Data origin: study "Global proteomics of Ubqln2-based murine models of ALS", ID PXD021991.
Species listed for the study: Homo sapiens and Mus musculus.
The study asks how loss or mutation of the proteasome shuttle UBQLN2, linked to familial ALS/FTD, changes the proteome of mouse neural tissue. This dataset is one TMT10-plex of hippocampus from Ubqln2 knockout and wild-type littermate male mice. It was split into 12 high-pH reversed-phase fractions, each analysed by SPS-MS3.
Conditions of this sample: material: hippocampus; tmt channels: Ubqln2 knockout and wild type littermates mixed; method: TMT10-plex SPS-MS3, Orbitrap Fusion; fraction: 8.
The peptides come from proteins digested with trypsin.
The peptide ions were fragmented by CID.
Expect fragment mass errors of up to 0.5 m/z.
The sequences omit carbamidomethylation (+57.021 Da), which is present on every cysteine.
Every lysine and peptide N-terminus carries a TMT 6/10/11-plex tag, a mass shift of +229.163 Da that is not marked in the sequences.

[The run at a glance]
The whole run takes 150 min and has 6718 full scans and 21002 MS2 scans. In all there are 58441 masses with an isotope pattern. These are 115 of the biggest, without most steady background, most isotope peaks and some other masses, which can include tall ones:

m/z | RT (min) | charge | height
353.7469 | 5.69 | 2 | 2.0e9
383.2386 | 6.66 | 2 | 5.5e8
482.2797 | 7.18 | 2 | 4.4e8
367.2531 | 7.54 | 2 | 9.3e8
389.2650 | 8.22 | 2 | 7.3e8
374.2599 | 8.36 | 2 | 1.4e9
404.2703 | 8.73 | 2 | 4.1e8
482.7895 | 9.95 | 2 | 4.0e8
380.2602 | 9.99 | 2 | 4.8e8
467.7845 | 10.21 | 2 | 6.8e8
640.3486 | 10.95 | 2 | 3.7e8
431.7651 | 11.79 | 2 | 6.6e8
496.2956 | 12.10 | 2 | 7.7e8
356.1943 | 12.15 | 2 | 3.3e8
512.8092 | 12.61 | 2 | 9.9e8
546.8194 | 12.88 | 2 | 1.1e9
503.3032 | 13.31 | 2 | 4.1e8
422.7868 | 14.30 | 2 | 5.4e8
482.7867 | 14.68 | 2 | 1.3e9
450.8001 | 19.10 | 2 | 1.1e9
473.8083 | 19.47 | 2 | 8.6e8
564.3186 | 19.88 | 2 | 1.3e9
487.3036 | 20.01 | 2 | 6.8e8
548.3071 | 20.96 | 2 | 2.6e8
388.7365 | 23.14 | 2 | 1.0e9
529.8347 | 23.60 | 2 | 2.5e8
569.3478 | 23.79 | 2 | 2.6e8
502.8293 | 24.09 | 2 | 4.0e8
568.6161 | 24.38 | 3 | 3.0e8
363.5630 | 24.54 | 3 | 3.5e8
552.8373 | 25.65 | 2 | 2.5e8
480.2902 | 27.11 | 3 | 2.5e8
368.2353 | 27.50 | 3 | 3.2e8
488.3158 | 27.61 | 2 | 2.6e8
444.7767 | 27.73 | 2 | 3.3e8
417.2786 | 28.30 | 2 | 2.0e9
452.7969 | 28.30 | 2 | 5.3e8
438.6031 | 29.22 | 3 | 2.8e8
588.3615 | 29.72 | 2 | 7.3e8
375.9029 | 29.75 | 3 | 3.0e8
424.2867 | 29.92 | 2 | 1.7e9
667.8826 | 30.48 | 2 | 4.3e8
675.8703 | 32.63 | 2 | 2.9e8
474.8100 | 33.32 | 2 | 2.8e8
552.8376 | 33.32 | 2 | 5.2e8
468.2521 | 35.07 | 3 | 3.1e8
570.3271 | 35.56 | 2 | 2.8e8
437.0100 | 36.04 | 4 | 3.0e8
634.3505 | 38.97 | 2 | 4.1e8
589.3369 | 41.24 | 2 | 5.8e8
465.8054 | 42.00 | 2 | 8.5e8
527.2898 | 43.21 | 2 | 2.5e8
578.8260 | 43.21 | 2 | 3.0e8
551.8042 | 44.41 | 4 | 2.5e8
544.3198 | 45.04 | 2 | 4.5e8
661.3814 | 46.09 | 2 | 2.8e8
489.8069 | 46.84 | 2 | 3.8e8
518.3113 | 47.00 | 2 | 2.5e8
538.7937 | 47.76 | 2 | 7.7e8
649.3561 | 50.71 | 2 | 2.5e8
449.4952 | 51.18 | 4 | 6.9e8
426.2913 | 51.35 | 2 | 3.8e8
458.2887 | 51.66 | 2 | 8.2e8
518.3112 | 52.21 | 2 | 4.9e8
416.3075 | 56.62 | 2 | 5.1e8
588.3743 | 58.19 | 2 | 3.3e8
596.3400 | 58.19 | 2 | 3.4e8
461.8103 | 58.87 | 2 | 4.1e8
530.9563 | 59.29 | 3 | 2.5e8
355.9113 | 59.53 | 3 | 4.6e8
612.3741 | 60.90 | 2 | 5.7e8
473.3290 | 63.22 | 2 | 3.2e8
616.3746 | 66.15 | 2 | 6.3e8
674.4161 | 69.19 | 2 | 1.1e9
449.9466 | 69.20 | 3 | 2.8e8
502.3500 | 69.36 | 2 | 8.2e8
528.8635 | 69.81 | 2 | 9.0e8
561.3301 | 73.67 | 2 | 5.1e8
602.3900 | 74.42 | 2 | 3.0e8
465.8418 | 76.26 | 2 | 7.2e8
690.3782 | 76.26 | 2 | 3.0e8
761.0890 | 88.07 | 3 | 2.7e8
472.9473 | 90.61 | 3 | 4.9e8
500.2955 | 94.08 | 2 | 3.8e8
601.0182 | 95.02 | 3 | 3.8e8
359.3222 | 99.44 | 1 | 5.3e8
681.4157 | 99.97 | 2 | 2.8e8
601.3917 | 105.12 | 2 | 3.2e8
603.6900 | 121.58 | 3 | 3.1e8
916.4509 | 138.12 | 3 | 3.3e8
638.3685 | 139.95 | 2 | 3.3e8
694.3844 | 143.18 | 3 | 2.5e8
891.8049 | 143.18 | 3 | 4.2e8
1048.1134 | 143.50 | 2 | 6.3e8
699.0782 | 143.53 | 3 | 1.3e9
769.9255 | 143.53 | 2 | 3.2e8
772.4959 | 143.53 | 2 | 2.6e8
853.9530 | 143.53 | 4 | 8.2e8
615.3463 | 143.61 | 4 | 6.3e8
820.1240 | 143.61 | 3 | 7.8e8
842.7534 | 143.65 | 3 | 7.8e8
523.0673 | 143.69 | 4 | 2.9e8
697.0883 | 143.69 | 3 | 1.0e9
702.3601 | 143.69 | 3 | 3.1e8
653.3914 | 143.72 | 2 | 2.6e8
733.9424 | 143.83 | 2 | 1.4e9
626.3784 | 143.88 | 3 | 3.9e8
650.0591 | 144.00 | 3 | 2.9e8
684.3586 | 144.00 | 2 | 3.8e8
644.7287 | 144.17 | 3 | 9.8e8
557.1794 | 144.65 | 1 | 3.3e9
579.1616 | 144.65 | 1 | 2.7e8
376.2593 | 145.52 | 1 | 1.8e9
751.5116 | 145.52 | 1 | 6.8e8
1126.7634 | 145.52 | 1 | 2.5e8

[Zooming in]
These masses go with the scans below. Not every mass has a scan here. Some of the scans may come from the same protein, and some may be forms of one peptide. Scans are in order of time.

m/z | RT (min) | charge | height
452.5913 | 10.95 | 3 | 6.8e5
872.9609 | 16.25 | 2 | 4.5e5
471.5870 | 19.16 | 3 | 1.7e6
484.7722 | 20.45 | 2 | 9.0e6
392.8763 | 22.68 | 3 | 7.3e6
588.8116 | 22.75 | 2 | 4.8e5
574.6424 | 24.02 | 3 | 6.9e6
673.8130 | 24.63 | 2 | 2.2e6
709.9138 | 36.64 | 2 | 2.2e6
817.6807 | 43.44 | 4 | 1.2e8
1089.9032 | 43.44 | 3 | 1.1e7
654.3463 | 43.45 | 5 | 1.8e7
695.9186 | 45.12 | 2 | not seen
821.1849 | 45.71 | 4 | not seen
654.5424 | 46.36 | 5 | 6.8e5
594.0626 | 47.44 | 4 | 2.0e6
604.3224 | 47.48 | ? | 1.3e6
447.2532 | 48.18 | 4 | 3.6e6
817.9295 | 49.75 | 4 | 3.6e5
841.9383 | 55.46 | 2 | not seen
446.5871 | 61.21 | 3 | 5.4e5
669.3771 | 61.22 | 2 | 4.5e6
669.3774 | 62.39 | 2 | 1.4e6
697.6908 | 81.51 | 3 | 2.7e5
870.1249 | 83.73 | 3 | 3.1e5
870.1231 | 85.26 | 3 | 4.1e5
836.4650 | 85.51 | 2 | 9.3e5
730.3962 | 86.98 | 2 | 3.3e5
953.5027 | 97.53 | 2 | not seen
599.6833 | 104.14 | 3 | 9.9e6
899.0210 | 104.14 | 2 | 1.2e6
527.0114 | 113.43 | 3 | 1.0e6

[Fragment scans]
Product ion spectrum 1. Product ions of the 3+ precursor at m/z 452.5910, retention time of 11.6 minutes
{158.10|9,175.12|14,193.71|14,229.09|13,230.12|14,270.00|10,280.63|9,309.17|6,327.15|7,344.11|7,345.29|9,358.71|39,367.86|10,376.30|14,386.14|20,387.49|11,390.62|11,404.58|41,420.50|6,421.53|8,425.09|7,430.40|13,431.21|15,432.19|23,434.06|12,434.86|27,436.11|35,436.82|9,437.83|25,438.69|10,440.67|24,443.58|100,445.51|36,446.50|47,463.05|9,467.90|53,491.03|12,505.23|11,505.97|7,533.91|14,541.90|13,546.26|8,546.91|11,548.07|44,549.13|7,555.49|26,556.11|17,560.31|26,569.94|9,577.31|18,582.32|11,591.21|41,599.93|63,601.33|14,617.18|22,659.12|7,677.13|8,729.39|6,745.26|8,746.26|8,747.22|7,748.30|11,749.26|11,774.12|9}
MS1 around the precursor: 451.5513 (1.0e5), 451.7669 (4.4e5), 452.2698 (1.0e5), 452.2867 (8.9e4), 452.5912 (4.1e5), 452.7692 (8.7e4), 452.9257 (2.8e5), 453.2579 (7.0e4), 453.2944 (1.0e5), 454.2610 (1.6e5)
Putative peptide: RVPPEGSGTAR
Confidence in the match: 99%
Runners-up: n/a
Source protein: RIMS binding protein 2 (Rimbp2, A0A5F8MPV6)
Annotation: {"175.12": "y1", "229.09": "y2-NH3", "386.14": "b1 or y4-H2O", "404.58": "b5^2+", "436.11": "y9^2+", "446.50": "precursor-H2O^3+", "467.90": "b7-H2O^2+", "491.03": "y5", "505.23": "b8^2+", "548.07": "y6", "549.13": "y6 M+1", "582.32": "b3", "591.21": "b10^2+", "677.13": "y7"}

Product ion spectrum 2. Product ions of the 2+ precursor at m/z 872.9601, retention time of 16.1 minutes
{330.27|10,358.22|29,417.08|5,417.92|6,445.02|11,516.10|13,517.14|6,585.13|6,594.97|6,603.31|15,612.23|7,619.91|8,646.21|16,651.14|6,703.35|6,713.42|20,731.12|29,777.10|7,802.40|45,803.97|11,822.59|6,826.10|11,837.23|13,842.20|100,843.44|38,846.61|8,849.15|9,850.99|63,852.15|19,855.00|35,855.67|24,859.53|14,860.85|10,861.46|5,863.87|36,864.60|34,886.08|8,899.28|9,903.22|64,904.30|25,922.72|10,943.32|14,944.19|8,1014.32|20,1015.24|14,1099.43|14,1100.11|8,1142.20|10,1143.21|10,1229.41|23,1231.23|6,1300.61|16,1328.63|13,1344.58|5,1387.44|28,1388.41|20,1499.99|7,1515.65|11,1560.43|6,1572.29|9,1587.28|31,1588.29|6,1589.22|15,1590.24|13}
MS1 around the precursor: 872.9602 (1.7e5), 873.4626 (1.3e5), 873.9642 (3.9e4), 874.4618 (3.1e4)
Putative peptide: QSASQATPVTQGQGR
Confidence in the match: 99%
Runners-up: n/a
Source protein: Synapsin-1 (Syn1, O88935)
Annotation: {"358.22": "b1", "445.02": "b2", "516.10": "b3", "517.14": "b3 M+1", "585.13": "b4-H2O", "603.31": "b4", "646.21": "y6", "703.35": "a5", "731.12": "b5", "802.40": "b6", "842.20": "y8", "863.87": "precursor-H2O^2+", "864.60": "precursor-NH3^2+", "886.08": "b7-NH3", "903.22": "b7", "904.30": "b7 M+1", "943.32": "y9", "944.19": "y9 M+1", "1014.32": "y10", "1015.24": "y10 M+1", "1099.43": "b9", "1142.20": "y11", "1229.41": "y12", "1300.61": "y13", "1328.63": "b11", "1387.44": "y14", "1388.41": "y14 M+1"}

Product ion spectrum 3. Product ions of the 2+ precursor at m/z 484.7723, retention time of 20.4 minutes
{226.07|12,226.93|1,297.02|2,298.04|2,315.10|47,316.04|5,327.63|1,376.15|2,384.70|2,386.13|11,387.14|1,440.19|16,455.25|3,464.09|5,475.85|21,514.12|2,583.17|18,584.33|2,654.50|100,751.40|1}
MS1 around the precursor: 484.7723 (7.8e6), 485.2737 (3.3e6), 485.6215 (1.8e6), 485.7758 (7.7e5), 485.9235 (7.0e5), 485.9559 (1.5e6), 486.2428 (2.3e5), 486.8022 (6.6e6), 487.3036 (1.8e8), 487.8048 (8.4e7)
Putative peptide: GPAQAPQA
Confidence in the match: 99%
Runners-up: n/a
Source protein: Copine-1 (Cpne1, Q8C166)
Annotation: {"298.04": "y3-NH3", "315.10": "y3", "386.13": "y4", "387.14": "y4 M+1", "455.25": "b3", "475.85": "precursor-H2O^2+", "583.17": "b4", "584.33": "b4 M+1", "654.50": "b5", "751.40": "b6"}

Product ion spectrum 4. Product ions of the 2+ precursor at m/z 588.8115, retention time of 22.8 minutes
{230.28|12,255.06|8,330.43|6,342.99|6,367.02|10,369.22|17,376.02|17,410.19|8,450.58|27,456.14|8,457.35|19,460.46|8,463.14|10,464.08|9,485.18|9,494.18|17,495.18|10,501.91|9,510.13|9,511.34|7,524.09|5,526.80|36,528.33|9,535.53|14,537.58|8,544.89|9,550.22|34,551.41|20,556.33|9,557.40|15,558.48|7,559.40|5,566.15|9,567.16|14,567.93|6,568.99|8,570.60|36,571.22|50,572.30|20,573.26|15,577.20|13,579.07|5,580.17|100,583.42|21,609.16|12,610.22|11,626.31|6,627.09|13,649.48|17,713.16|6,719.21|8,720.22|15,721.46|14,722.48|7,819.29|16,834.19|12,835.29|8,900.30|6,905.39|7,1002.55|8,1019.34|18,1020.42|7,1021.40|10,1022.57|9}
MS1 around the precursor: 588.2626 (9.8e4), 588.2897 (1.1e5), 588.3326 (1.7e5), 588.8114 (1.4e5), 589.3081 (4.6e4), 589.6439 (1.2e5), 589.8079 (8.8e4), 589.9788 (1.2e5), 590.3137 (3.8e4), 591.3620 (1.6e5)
Putative peptide: QHAFSMAR
Confidence in the match: 85%
Runners-up: something unlisted (15%)
Source protein: Synapsin-1 (Syn1, O88935)
Annotation: {"330.43": "a1", "410.19": "y7^2+", "566.15": "b3", "580.17": "precursor-H2O^2+", "819.29": "y7", "1002.55": "b7"}

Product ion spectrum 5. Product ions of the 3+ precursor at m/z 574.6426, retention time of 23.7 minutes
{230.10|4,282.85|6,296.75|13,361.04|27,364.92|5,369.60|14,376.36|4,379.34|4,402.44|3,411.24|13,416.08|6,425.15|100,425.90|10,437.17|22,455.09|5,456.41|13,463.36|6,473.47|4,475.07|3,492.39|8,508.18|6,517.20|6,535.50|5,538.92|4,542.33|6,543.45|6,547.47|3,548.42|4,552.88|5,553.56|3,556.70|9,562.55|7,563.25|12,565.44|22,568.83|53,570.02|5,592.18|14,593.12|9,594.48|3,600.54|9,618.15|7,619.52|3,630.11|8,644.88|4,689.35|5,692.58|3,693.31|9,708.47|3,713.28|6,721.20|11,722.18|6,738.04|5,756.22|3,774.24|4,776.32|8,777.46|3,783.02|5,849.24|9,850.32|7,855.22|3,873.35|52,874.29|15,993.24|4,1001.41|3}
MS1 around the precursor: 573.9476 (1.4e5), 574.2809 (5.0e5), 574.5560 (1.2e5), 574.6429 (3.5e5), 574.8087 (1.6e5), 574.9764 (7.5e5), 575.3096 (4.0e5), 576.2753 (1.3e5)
Putative peptide: AGPHEQPSATTLQR
Confidence in the match: 99%
Runners-up: n/a
Source protein: MTSS I-BAR domain containing 2 (Mtss2, F7D291)
Annotation: {"296.75": "b4^2+", "361.04": "b5^2+", "416.08": "y3", "425.15": "b6^2+", "437.17": "b3-H2O or y8^2+", "455.09": "b3", "556.70": "y10-H2O^2+", "568.83": "precursor-H2O^3+", "592.18": "b4", "618.15": "y5", "689.35": "y6", "693.31": "a5", "721.20": "b5", "722.18": "b5 M+1", "774.24": "b13^2+", "776.32": "y7", "777.46": "y7 M+1", "849.24": "b6", "873.35": "y8", "874.29": "y8 M+1", "1001.41": "y9"}

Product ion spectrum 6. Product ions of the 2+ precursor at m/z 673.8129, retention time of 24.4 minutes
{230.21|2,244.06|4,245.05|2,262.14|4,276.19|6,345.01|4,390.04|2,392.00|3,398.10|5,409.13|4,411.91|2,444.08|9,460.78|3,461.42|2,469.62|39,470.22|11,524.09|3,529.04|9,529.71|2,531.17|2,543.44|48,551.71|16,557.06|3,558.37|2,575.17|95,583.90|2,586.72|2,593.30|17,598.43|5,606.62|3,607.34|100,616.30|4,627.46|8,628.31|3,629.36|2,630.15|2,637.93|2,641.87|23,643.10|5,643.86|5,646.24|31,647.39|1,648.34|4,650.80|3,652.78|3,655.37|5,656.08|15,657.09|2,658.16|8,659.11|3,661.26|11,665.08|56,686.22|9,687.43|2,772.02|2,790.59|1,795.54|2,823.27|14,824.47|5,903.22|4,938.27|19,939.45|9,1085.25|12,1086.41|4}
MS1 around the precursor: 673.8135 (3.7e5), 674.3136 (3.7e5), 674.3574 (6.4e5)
Putative peptide: VDNQHDFQD
Confidence in the match: 99%
Runners-up: n/a
Source protein: Synapsin-1 (Syn1, O88935)
Annotation: {"392.00": "y3-NH3", "409.13": "y3", "444.08": "b2", "469.62": "b6^2+", "524.09": "y4", "543.44": "b7^2+", "607.34": "b8^2+", "661.26": "y5", "665.08": "precursor-H2O^2+", "686.22": "b4", "823.27": "b5", "903.22": "y7", "938.27": "b6", "939.45": "b6 M+1", "1085.25": "b7", "1086.41": "b7 M+1"}

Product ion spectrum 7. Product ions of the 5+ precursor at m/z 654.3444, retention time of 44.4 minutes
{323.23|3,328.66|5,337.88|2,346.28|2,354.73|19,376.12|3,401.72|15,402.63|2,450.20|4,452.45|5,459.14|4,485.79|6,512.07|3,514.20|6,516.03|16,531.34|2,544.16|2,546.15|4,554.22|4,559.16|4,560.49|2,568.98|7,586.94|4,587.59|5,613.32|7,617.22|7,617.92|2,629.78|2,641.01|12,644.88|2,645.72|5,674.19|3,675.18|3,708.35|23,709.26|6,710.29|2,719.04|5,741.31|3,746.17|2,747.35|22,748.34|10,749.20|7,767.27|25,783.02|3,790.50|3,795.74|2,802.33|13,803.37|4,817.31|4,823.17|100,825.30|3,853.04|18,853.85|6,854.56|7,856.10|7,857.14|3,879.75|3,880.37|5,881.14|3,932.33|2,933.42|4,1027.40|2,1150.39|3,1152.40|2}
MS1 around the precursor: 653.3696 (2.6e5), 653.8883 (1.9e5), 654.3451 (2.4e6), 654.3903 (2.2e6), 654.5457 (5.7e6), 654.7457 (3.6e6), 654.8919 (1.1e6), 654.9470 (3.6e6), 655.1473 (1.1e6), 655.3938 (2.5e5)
Putative peptide: QTSQQPAGPPAQQRPPPQGGPPQPGPGPQR
Confidence in the match: 90%
Runners-up: n/a
Source protein: Synapsin-1 (Syn1, O88935)
Annotation: {"354.73": "y7^2+", "401.72": "b5^2+", "459.14": "b2", "516.03": "y10^2+", "554.22": "y5", "708.35": "y7", "709.26": "y7 M+1", "802.33": "b5", "803.37": "b5 M+1", "823.17": "y25^3+", "853.04": "b14^2+", "933.42": "y9", "1027.40": "b8"}

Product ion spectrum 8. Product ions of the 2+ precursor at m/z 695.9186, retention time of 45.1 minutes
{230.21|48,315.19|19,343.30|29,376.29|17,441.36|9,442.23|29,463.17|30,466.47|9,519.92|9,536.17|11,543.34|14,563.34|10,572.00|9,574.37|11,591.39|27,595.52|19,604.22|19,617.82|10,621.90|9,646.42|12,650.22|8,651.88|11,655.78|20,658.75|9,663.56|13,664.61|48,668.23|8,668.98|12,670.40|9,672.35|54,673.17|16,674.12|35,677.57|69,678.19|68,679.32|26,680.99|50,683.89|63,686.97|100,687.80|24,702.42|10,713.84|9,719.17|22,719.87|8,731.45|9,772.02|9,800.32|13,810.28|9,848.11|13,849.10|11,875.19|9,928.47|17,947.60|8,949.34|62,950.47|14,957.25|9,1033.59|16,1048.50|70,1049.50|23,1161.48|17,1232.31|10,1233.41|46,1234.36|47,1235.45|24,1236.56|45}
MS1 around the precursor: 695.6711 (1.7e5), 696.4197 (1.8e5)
Putative peptide: LVTEQQSK
Confidence in the match: 99%
Runners-up: n/a
Source protein: Histone-lysine N-methyltransferase 2D (KMT2D, O14686, Homo sapiens)
Annotation: {"315.19": "a1", "343.30": "b1", "376.29": "y1", "442.23": "b2", "463.17": "y2", "543.34": "b3", "591.39": "y3", "672.35": "b4", "673.17": "b4 M+1", "686.97": "precursor-H2O^2+", "702.42": "y4-NH3", "719.17": "y4", "800.32": "b5", "928.47": "b6", "949.34": "y6", "950.47": "y6 M+1", "1048.50": "y7", "1049.50": "y7 M+1"}

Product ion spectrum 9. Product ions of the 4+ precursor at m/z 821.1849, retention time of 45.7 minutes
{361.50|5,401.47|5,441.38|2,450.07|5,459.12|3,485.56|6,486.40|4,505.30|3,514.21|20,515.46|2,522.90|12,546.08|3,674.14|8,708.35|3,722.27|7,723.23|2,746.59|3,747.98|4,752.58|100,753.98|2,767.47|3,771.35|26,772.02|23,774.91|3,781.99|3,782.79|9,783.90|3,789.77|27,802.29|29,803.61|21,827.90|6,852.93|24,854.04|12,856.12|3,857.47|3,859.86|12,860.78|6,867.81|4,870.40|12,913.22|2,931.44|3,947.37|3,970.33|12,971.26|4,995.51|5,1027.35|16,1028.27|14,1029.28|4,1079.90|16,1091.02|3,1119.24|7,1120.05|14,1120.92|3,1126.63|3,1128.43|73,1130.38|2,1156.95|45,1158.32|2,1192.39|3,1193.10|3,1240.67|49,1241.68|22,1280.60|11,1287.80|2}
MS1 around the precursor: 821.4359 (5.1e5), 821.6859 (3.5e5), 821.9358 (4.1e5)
Relative to scan 7, the neutral mass is about 14.02 Da heavier. The peaks in common include that scan's b2, b5, b8 and b14^2+. Moved by the same mass, divided by the ion's charge: scan 7's y7 to 722.27, y9 to 947.37, y10^2+ to 522.90.
Putative peptide: QTSQQPAGPPAQQRPPPQGGPPQPGPGPQR(+14.02)
Confidence in the match: 75%
Runners-up: something unlisted (25%)
Source protein: Synapsin-1 (Syn1, O88935), if the peptide is right
Annotation: {"459.12": "b2", "522.90": "y10^2+", "546.08": "b3", "674.14": "b4", "722.27": "y7", "723.23": "y7 M+1", "752.58": "y22^3+", "771.35": "y23^3+", "789.77": "y16^2+", "802.29": "b5", "852.93": "b14^2+", "931.44": "y18^2+", "947.37": "y9", "970.33": "b7", "971.26": "b7 M+1", "995.51": "y19^2+", "1027.35": "b8", "1079.90": "y21^2+", "1091.02": "b19^2+", "1128.43": "y22^2+", "1156.95": "y23^2+", "1240.67": "y25^2+", "1280.60": "b23^2+"}

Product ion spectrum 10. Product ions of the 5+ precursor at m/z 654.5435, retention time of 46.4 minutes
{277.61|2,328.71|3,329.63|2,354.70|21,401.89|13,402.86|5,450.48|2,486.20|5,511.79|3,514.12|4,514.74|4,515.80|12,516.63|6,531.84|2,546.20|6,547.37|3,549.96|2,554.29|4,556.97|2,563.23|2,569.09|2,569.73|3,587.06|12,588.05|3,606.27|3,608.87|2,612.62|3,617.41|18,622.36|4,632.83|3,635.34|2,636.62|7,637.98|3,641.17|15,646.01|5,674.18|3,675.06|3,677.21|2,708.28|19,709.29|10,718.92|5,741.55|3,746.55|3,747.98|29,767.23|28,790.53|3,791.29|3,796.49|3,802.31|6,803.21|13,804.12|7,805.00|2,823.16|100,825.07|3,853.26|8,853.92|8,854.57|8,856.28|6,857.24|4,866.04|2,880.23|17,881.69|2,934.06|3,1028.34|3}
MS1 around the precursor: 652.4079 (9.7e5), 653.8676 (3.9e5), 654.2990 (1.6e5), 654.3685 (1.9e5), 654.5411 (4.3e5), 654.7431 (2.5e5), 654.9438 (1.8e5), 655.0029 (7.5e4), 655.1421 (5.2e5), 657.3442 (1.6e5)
Putative peptide: QTSQQ(+0.98)PAGPPAQQRPPPQGGPPQPGPGPQR
Confidence in the match: 30%
Runners-up: Q(+0.98)TSQQPAGPPAQQRPPPQGGPPQPGPGPQR (20%); QTSQ(+0.98)QPAGPPAQQRPPPQGGPPQPGPGPQR (20%); QTSQQPAGPPAQQRPPPQGGPPQPGPGPQR with an M+1 precursor (5%); something unlisted (25%)
Source protein: Synapsin-1 (Syn1, O88935), if the peptide is right
Annotation under the best match: {"354.70": "y7^2+", "515.80": "y10^2+", "546.20": "b3", "554.29": "y5", "674.18": "b4", "708.28": "y7", "709.29": "y7 M+1", "747.98": "y22^3+", "803.21": "b5", "804.12": "b5 M+1", "823.16": "y25^3+", "853.92": "b14^2+", "1028.34": "b8"}

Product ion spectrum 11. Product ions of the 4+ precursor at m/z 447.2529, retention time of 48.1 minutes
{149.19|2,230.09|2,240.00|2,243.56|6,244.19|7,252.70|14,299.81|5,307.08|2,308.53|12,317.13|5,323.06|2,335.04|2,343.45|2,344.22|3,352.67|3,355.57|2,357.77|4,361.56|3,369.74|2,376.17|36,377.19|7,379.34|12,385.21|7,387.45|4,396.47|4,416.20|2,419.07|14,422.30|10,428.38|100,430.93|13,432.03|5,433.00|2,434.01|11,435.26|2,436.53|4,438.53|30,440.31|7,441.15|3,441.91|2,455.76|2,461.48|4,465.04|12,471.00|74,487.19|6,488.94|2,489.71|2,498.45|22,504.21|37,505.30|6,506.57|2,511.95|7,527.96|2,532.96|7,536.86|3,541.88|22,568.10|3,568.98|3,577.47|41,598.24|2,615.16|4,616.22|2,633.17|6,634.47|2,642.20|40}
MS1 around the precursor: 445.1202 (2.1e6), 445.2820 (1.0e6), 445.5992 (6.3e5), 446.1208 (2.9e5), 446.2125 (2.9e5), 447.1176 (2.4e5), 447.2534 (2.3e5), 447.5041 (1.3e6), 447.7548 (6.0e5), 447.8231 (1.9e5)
Putative peptide: PHSYPALSAEQK
Confidence in the match: 99%
Runners-up: n/a
Source protein: Fructose-bisphosphate aldolase C (Aldoc, P05063)
Annotation: {"252.70": "y2^2+", "376.17": "y1", "377.19": "y1 M+1", "498.45": "b7^2+", "504.21": "y2", "505.30": "y2 M+1", "536.86": "y8^2+", "541.88": "b8^2+", "577.47": "b9^2+", "642.20": "b10^2+"}

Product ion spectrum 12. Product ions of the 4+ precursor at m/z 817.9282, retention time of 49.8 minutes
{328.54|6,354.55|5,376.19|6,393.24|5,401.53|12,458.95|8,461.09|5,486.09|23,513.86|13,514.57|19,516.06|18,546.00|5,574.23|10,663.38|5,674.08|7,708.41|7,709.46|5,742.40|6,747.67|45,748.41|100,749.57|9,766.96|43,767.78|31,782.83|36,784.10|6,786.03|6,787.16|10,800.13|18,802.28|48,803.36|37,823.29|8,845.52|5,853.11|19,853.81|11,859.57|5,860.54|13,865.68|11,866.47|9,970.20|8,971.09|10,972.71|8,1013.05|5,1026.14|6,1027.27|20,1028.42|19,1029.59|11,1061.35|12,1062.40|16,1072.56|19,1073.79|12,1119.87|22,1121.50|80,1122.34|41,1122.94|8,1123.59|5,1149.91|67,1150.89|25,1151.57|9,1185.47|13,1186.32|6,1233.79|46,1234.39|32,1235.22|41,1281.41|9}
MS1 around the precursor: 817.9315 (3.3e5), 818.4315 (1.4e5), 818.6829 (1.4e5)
Putative peptide: QTSQQPAGPPAQQRPPPQGGPPQPGPGPQR with an M+1 precursor
Confidence in the match: 60%
Runners-up: QTSQQPAGPPAQQRPPPQGGPPQ(+0.98)PGPGPQR (5%); Q(+0.98)TSQQPAGPPAQQRPPPQGGPPQPGPGPQR (5%); something unlisted (30%)
Source protein: Synapsin-1 (Syn1, O88935), if the peptide is right
Annotation under the best match: {"516.06": "y10^2+", "574.23": "y17^3+", "708.41": "y7", "766.96": "y23^3+", "782.83": "y16^2+", "802.28": "b5", "853.11": "b14^2+", "860.54": "y17^2+", "865.68": "y26^3+", "971.09": "y29^3+", "1062.40": "b18^2+", "1072.56": "y21^2+", "1119.87": "b20^2+", "1121.50": "y22^2+", "1149.91": "y23^2+", "1185.47": "y24^2+", "1233.79": "y25^2+"}

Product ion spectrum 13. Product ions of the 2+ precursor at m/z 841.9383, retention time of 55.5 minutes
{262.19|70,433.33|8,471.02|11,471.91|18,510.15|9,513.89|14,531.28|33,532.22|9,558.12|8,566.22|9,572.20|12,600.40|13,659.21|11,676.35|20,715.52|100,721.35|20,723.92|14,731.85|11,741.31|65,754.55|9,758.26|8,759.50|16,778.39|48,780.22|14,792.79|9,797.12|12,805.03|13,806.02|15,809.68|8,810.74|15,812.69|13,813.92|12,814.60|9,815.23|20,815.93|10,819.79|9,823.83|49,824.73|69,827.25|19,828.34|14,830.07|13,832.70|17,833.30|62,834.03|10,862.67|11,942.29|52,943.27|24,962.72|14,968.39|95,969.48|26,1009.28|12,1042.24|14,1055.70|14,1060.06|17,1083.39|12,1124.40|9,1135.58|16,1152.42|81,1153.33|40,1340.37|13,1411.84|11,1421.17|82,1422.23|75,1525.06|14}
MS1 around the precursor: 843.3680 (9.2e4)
Putative peptide: NQQDLNPLPGDSR
Confidence in the match: 99%
Runners-up: n/a
Source protein: Netrin receptor DCC (Dcc, P70211)
Annotation: {"262.19": "y2", "531.28": "y5", "532.22": "y5 M+1", "572.20": "a3", "600.40": "b3", "715.52": "b4", "741.31": "y7", "833.30": "precursor-H2O^2+", "942.29": "b6", "943.27": "b6 M+1", "968.39": "y9", "969.48": "y9 M+1", "1083.39": "y10", "1135.58": "b8-NH3", "1152.42": "b8", "1153.33": "b8 M+1"}

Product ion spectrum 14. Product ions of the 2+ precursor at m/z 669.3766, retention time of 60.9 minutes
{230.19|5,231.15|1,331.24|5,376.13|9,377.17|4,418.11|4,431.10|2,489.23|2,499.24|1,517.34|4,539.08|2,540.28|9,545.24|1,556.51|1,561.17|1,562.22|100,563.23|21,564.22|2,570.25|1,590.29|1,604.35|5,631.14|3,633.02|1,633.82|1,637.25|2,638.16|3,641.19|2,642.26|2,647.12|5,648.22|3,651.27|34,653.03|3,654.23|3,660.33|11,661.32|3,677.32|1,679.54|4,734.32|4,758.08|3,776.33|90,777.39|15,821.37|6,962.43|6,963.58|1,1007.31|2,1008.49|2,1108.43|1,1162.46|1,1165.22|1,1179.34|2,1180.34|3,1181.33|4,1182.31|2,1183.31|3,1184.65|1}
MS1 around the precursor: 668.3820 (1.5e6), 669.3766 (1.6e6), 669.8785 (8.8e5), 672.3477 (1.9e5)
Putative peptide: TSVSGN(+0.98)WK
Confidence in the match: 99%
Runners-up: n/a
Source protein: Synapsin-1 (Syn1, O88935)
Annotation: {"331.24": "b1", "376.13": "y1", "418.11": "b2", "489.23": "a3", "517.34": "b3", "562.22": "y2", "563.23": "y2 M+1", "604.35": "b4", "677.32": "y3", "734.32": "y4", "776.33": "b6", "777.39": "b6 M+1", "821.37": "y5", "962.43": "b7", "963.58": "b7 M+1"}

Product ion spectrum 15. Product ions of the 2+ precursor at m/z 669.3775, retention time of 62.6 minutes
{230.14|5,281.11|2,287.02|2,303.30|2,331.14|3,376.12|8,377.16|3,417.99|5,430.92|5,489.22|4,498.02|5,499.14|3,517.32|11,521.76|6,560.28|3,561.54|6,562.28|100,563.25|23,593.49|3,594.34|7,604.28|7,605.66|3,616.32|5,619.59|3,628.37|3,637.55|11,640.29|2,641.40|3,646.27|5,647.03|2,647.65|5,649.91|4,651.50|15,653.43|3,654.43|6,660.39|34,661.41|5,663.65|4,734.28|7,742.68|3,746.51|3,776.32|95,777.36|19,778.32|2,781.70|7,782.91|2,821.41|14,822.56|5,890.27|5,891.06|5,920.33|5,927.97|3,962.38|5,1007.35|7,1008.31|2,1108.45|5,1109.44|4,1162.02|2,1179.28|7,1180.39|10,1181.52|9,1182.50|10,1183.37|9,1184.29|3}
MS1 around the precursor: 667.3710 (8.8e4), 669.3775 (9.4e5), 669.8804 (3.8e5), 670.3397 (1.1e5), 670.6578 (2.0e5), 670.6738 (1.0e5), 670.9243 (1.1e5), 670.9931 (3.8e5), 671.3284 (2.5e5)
The same precursor as scan 14, but 2 min later. Shared peaks include scan 14's b3, b4, b6, b7, y1, y2, y4 and y5.
Putative peptide: TSVSGN(+0.98)WK
Confidence in the match: 99%
Runners-up: n/a
Source protein: Synapsin-1 (Syn1, O88935)
Annotation: {"331.14": "b1", "376.12": "y1", "377.16": "y1 M+1", "489.22": "a3", "517.32": "b3", "562.28": "y2", "563.25": "y2 M+1", "604.28": "b4", "660.39": "precursor-H2O^2+", "734.28": "y4", "776.32": "b6", "777.36": "b6 M+1", "821.41": "y5", "822.56": "y5 M+1", "962.38": "b7"}

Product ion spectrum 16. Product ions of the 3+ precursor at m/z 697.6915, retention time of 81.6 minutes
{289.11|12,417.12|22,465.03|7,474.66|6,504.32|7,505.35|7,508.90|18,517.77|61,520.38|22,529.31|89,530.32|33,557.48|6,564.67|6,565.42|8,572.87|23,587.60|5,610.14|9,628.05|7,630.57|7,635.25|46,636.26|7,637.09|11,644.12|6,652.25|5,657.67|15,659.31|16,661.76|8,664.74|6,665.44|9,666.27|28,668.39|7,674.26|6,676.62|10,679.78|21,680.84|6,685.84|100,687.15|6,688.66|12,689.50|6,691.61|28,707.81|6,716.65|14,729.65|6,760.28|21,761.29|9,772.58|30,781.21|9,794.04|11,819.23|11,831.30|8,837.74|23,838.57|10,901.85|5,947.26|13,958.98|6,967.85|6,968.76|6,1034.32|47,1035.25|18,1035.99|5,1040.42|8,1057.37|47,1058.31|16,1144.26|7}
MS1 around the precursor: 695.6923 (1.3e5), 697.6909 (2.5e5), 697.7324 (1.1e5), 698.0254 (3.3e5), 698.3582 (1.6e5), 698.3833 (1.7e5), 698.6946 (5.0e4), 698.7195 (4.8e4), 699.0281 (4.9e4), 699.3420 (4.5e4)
Putative peptide: EYLPSQSPEATELQNR
Confidence in the match: 99%
Runners-up: n/a
Source protein: Nesprin-2 (Syne2, Q6ZWQ0)
Annotation: {"289.11": "y2", "417.12": "y3", "517.77": "b7^2+", "520.38": "y9-H2O^2+", "529.31": "y9^2+", "572.87": "y10^2+", "635.25": "b3", "636.26": "b3 M+1", "637.09": "y11^2+", "659.31": "y5", "666.27": "b10^2+", "691.61": "precursor-H2O^3+", "707.81": "b11-H2O^2+", "716.65": "b11^2+", "760.28": "y6", "761.29": "y6 M+1", "772.58": "b12-H2O^2+", "781.21": "b12^2+", "819.23": "b5", "831.30": "y7", "837.74": "b13^2+", "901.85": "b14^2+", "947.26": "b6", "958.98": "b15^2+", "1034.32": "b7", "1035.25": "b7 M+1", "1040.42": "y9-NH3", "1057.37": "y9", "1058.31": "y9 M+1", "1144.26": "y10"}

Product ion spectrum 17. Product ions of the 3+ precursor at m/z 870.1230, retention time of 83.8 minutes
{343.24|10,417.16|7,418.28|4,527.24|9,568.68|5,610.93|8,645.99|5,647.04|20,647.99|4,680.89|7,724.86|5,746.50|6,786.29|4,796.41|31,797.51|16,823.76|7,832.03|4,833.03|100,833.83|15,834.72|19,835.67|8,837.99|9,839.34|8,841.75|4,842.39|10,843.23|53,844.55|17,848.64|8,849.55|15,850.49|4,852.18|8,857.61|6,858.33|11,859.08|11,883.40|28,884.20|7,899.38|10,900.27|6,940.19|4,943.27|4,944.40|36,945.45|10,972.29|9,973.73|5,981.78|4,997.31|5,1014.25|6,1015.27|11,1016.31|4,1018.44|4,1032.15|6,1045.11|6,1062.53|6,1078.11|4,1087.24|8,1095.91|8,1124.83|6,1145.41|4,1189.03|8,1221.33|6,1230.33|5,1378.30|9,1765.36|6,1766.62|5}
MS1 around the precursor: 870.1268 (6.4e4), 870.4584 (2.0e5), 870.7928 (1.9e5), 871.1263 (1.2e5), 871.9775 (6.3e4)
Putative peptide: LPSPTAAPQQSASQATPVTQGQ(+0.98)GR
Confidence in the match: 70%
Runners-up: LPSPTAAPQQSASQATPVTQ(+0.98)GQGR (20%); something unlisted (10%)
The doubt is over which residue is modified.
Source protein: Synapsin-1 (Syn1, O88935)
Annotation under the best match: {"343.24": "b1", "527.24": "b3", "647.04": "y6", "647.99": "y6 M+1", "680.89": "b12-H2O^2+", "796.41": "b6", "823.76": "b15-H2O^2+", "833.03": "b15^2+", "839.34": "a7", "843.23": "y8", "849.55": "b7-H2O", "850.49": "b7-H2O M+1", "883.40": "b16^2+", "944.40": "y9", "945.45": "y9 M+1", "972.29": "b18-H2O^2+", "997.31": "y10-H2O", "1015.27": "y10", "1016.31": "y10 M+1", "1095.91": "b20^2+", "1189.03": "b22^2+", "1230.33": "y12"}

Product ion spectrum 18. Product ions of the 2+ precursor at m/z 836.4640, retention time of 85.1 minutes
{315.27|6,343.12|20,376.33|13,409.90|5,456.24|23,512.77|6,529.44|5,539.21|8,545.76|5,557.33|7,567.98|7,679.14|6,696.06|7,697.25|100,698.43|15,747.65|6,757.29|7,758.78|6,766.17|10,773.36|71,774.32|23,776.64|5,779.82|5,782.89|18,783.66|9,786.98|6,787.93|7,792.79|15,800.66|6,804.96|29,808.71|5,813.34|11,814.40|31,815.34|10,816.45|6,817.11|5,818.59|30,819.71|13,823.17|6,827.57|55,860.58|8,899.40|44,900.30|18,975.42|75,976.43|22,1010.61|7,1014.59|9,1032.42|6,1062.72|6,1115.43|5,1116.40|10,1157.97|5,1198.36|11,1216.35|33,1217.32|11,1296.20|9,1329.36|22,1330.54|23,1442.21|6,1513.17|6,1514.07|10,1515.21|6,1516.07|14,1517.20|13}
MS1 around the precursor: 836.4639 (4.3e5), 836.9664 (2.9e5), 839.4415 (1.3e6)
Putative peptide: LITTDSDGTYK
Confidence in the match: 99%
Runners-up: n/a
Source protein: UPF0606 protein KIAA1549 (Kiaa1549, Q68FD9)
Annotation: {"315.27": "a1", "343.12": "b1", "376.33": "y1", "456.24": "b2", "529.44": "a3", "539.21": "y2", "557.33": "b3", "697.25": "y4", "698.43": "y4 M+1", "773.36": "b5", "774.32": "b5 M+1", "827.57": "precursor-H2O^2+", "899.40": "y6", "900.30": "y6 M+1", "975.42": "b7", "976.43": "b7 M+1", "1014.59": "y7 or b8-H2O", "1032.42": "b8", "1216.35": "y9", "1217.32": "y9 M+1"}

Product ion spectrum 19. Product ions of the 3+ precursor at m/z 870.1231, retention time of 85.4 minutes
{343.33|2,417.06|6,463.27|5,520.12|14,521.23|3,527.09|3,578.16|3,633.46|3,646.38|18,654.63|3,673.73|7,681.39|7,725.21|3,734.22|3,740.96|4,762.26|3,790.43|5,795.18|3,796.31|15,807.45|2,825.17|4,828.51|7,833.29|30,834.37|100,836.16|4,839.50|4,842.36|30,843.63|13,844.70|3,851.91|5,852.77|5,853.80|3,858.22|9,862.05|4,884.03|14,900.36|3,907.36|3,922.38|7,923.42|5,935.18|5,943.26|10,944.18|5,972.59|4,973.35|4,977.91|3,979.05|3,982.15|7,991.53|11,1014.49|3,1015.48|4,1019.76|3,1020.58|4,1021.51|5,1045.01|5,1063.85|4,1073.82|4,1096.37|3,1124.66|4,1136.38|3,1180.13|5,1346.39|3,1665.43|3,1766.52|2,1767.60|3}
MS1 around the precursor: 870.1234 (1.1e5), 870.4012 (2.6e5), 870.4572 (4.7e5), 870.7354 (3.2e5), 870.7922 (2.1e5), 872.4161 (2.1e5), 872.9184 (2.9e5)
Putative peptide: LPSPTAAPQ(+0.98)QSASQATPVTQGQGR
Confidence in the match: 35%
Runners-up: LPSPTAAPQQ(+0.98)SASQATPVTQGQGR (35%); LPSPTAAPQQSASQ(+0.98)ATPVTQGQGR (15%); something unlisted (15%)
The doubt is over which residue is modified.
Source protein: Synapsin-1 (Syn1, O88935)
Annotation under the best match: {"417.06": "y4", "646.38": "y6", "796.31": "b6", "833.29": "b15^2+", "842.36": "y8", "884.03": "b16^2+", "943.26": "y9", "944.18": "y9 M+1", "1014.49": "y10", "1096.37": "b20^2+"}

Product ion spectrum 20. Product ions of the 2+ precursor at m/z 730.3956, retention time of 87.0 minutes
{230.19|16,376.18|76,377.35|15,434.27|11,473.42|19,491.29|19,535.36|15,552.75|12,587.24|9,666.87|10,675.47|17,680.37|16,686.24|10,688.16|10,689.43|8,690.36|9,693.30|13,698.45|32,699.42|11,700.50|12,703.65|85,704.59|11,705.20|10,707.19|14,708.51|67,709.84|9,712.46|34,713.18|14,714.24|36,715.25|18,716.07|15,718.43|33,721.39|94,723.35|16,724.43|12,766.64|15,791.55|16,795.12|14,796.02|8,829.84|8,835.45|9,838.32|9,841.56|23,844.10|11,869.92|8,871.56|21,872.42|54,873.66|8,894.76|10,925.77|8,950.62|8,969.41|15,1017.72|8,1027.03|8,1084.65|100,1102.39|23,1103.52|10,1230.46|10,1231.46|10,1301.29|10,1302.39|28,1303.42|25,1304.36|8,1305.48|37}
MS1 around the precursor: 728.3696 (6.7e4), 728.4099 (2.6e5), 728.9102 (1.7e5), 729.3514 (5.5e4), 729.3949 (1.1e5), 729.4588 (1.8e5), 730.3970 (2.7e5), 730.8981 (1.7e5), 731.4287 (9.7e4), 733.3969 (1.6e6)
Putative peptide: GFTGTFEDK
Confidence in the match: 95%
Runners-up: n/a
Source protein: Platelet-derived growth factor receptor beta (Pdgfrb, P05622)
Annotation: {"376.18": "y1", "377.35": "y1 M+1", "434.27": "b2", "491.29": "y2", "535.36": "b3", "675.47": "b5-H2O", "693.30": "b5", "721.39": "precursor-H2O^2+", "969.41": "b7", "1084.65": "b8"}

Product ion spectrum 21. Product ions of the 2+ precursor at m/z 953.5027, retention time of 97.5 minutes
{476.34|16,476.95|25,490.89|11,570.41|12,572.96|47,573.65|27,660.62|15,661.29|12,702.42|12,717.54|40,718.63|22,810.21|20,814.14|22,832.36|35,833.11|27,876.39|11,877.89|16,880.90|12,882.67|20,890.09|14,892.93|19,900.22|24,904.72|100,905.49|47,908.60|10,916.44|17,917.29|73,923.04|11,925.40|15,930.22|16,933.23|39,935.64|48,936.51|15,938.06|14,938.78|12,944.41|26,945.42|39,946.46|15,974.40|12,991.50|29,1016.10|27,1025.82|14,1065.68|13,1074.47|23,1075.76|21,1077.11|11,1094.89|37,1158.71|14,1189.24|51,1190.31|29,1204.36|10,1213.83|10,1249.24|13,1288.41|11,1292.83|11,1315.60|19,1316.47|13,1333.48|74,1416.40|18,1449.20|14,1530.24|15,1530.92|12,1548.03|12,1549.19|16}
Putative peptide: unknown

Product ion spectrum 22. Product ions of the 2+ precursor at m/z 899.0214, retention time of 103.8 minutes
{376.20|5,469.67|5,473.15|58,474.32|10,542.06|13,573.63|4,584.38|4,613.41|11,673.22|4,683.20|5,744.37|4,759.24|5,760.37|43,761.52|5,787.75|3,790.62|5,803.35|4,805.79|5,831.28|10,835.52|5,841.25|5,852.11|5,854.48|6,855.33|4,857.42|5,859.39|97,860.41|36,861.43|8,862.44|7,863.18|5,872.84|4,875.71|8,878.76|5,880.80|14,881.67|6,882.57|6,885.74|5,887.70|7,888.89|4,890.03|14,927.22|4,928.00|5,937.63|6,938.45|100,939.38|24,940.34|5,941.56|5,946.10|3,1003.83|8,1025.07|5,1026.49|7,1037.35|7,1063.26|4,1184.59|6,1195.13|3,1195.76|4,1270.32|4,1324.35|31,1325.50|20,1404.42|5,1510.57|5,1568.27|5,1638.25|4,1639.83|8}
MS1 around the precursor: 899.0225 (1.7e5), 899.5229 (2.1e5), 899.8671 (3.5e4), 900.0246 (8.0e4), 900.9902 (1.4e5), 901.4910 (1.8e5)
Putative peptide: GPSAAFVPPAAEPK
Confidence in the match: 99%
Runners-up: n/a
Source protein: Proto-oncogene tyrosine-protein kinase Src (Src, P05480)
Annotation: {"376.20": "y1", "469.67": "y7^2+", "473.15": "y2", "474.32": "y2 M+1", "542.06": "b4", "613.41": "b5", "673.22": "y4", "744.37": "y5", "760.37": "b6", "761.52": "b6 M+1", "831.28": "a7", "859.39": "b7", "860.41": "b7 M+1", "890.03": "precursor-H2O^2+", "938.45": "y7", "939.38": "y7 M+1", "1184.59": "y9", "1195.76": "b11", "1324.35": "b12", "1325.50": "b12 M+1"}

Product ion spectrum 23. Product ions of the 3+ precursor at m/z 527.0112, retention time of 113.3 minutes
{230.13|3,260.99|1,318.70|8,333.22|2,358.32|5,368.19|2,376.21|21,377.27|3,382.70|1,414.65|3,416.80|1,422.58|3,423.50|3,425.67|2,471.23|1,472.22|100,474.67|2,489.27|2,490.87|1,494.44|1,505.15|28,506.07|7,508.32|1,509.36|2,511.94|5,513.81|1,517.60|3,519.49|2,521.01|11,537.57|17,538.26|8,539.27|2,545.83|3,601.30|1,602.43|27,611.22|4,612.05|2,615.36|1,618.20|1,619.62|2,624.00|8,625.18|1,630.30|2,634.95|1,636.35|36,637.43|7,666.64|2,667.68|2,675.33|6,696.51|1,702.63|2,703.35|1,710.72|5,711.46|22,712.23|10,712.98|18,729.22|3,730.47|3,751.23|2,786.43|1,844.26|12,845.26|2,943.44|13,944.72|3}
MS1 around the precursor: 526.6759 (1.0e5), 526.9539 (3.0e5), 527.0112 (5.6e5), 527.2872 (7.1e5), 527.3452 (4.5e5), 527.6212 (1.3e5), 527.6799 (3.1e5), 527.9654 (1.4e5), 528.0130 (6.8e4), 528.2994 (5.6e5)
Putative peptide: QKLDFLK
Confidence in the match: 98%
Runners-up: n/a
Source protein: Transmembrane 9 superfamily member 2 (Tm9sf2, P58021)
Annotation: {"318.70": "y3^2+", "376.21": "y1 or y4^2+", "472.22": "b4^2+", "489.27": "y2", "521.01": "precursor-H2O^3+", "545.83": "b5^2+", "602.43": "b6^2+ or y6-H2O^2+", "636.35": "y3", "637.43": "y3 M+1", "943.44": "b4"}

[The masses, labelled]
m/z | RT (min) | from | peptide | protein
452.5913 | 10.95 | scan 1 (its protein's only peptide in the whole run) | RVPPEGSGTAR | Rimbp2 (rests on one peptide)
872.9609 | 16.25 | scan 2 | QSASQATPVTQGQGR | Syn1
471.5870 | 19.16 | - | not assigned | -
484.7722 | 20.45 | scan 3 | GPAQAPQA | Cpne1
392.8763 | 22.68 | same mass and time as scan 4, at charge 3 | QHAFSMAR | Syn1
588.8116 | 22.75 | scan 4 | QHAFSMAR | Syn1
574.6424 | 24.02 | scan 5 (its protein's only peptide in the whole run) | AGPHEQPSATTLQR | Mtss2 (rests on one peptide)
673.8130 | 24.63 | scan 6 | VDNQHDFQD | Syn1
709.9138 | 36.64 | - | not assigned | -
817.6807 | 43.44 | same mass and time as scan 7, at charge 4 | QTSQQPAGPPAQQRPPPQGGPPQPGPGPQR | Syn1
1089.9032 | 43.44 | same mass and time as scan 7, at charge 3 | QTSQQPAGPPAQQRPPPQGGPPQPGPGPQR | Syn1
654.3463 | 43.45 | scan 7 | QTSQQPAGPPAQQRPPPQGGPPQPGPGPQR | Syn1
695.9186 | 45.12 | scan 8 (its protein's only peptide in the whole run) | LVTEQQSK | KMT2D (rests on one peptide)
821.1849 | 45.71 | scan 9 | QTSQQPAGPPAQQRPPPQGGPPQPGPGPQR(+14.02) (uncertain) | Syn1, if the peptide is right
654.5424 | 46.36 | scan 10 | QTSQQ(+0.98)PAGPPAQQRPPPQGGPPQPGPGPQR (only a guess) | Syn1, if the peptide is right
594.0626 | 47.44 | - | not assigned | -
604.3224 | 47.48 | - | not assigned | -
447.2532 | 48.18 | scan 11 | PHSYPALSAEQK | Aldoc
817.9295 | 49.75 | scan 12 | QTSQQPAGPPAQQRPPPQGGPPQPGPGPQR with an M+1 precursor (uncertain) | Syn1, if the peptide is right
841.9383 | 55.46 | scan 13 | NQQDLNPLPGDSR | Dcc
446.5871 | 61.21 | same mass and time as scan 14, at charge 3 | TSVSGN(+0.98)WK | Syn1
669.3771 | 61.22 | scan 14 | TSVSGN(+0.98)WK | Syn1
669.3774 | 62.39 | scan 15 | TSVSGN(+0.98)WK | Syn1
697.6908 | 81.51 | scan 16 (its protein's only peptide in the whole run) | EYLPSQSPEATELQNR | Syne2 (rests on one peptide)
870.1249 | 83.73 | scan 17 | LPSPTAAPQQSASQATPVTQGQ(+0.98)GR (site uncertain) | Syn1
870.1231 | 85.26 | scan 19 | LPSPTAAPQ(+0.98)QSASQATPVTQGQGR (site uncertain) | Syn1
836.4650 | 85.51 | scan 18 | LITTDSDGTYK | Kiaa1549
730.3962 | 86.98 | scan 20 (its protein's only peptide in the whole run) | GFTGTFEDK | Pdgfrb (rests on one peptide)
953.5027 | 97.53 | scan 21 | not assigned | -
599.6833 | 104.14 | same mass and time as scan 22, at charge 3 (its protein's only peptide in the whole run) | GPSAAFVPPAAEPK | Src (rests on one peptide)
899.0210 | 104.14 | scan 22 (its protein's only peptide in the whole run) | GPSAAFVPPAAEPK | Src (rests on one peptide)
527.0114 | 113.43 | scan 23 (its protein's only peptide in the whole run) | QKLDFLK | Tm9sf2 (rests on one peptide)

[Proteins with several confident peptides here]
- Scans 2, 4, 6, 7, 14, 15, 17 and 19: 6 peptides of Synapsin-1 (Syn1, O88935). These scans cover residues 187-194, 282-290, 329-336, 447-476 and 508-531 of its 706 residues. Scans 9, 10 and 12 may belong here too.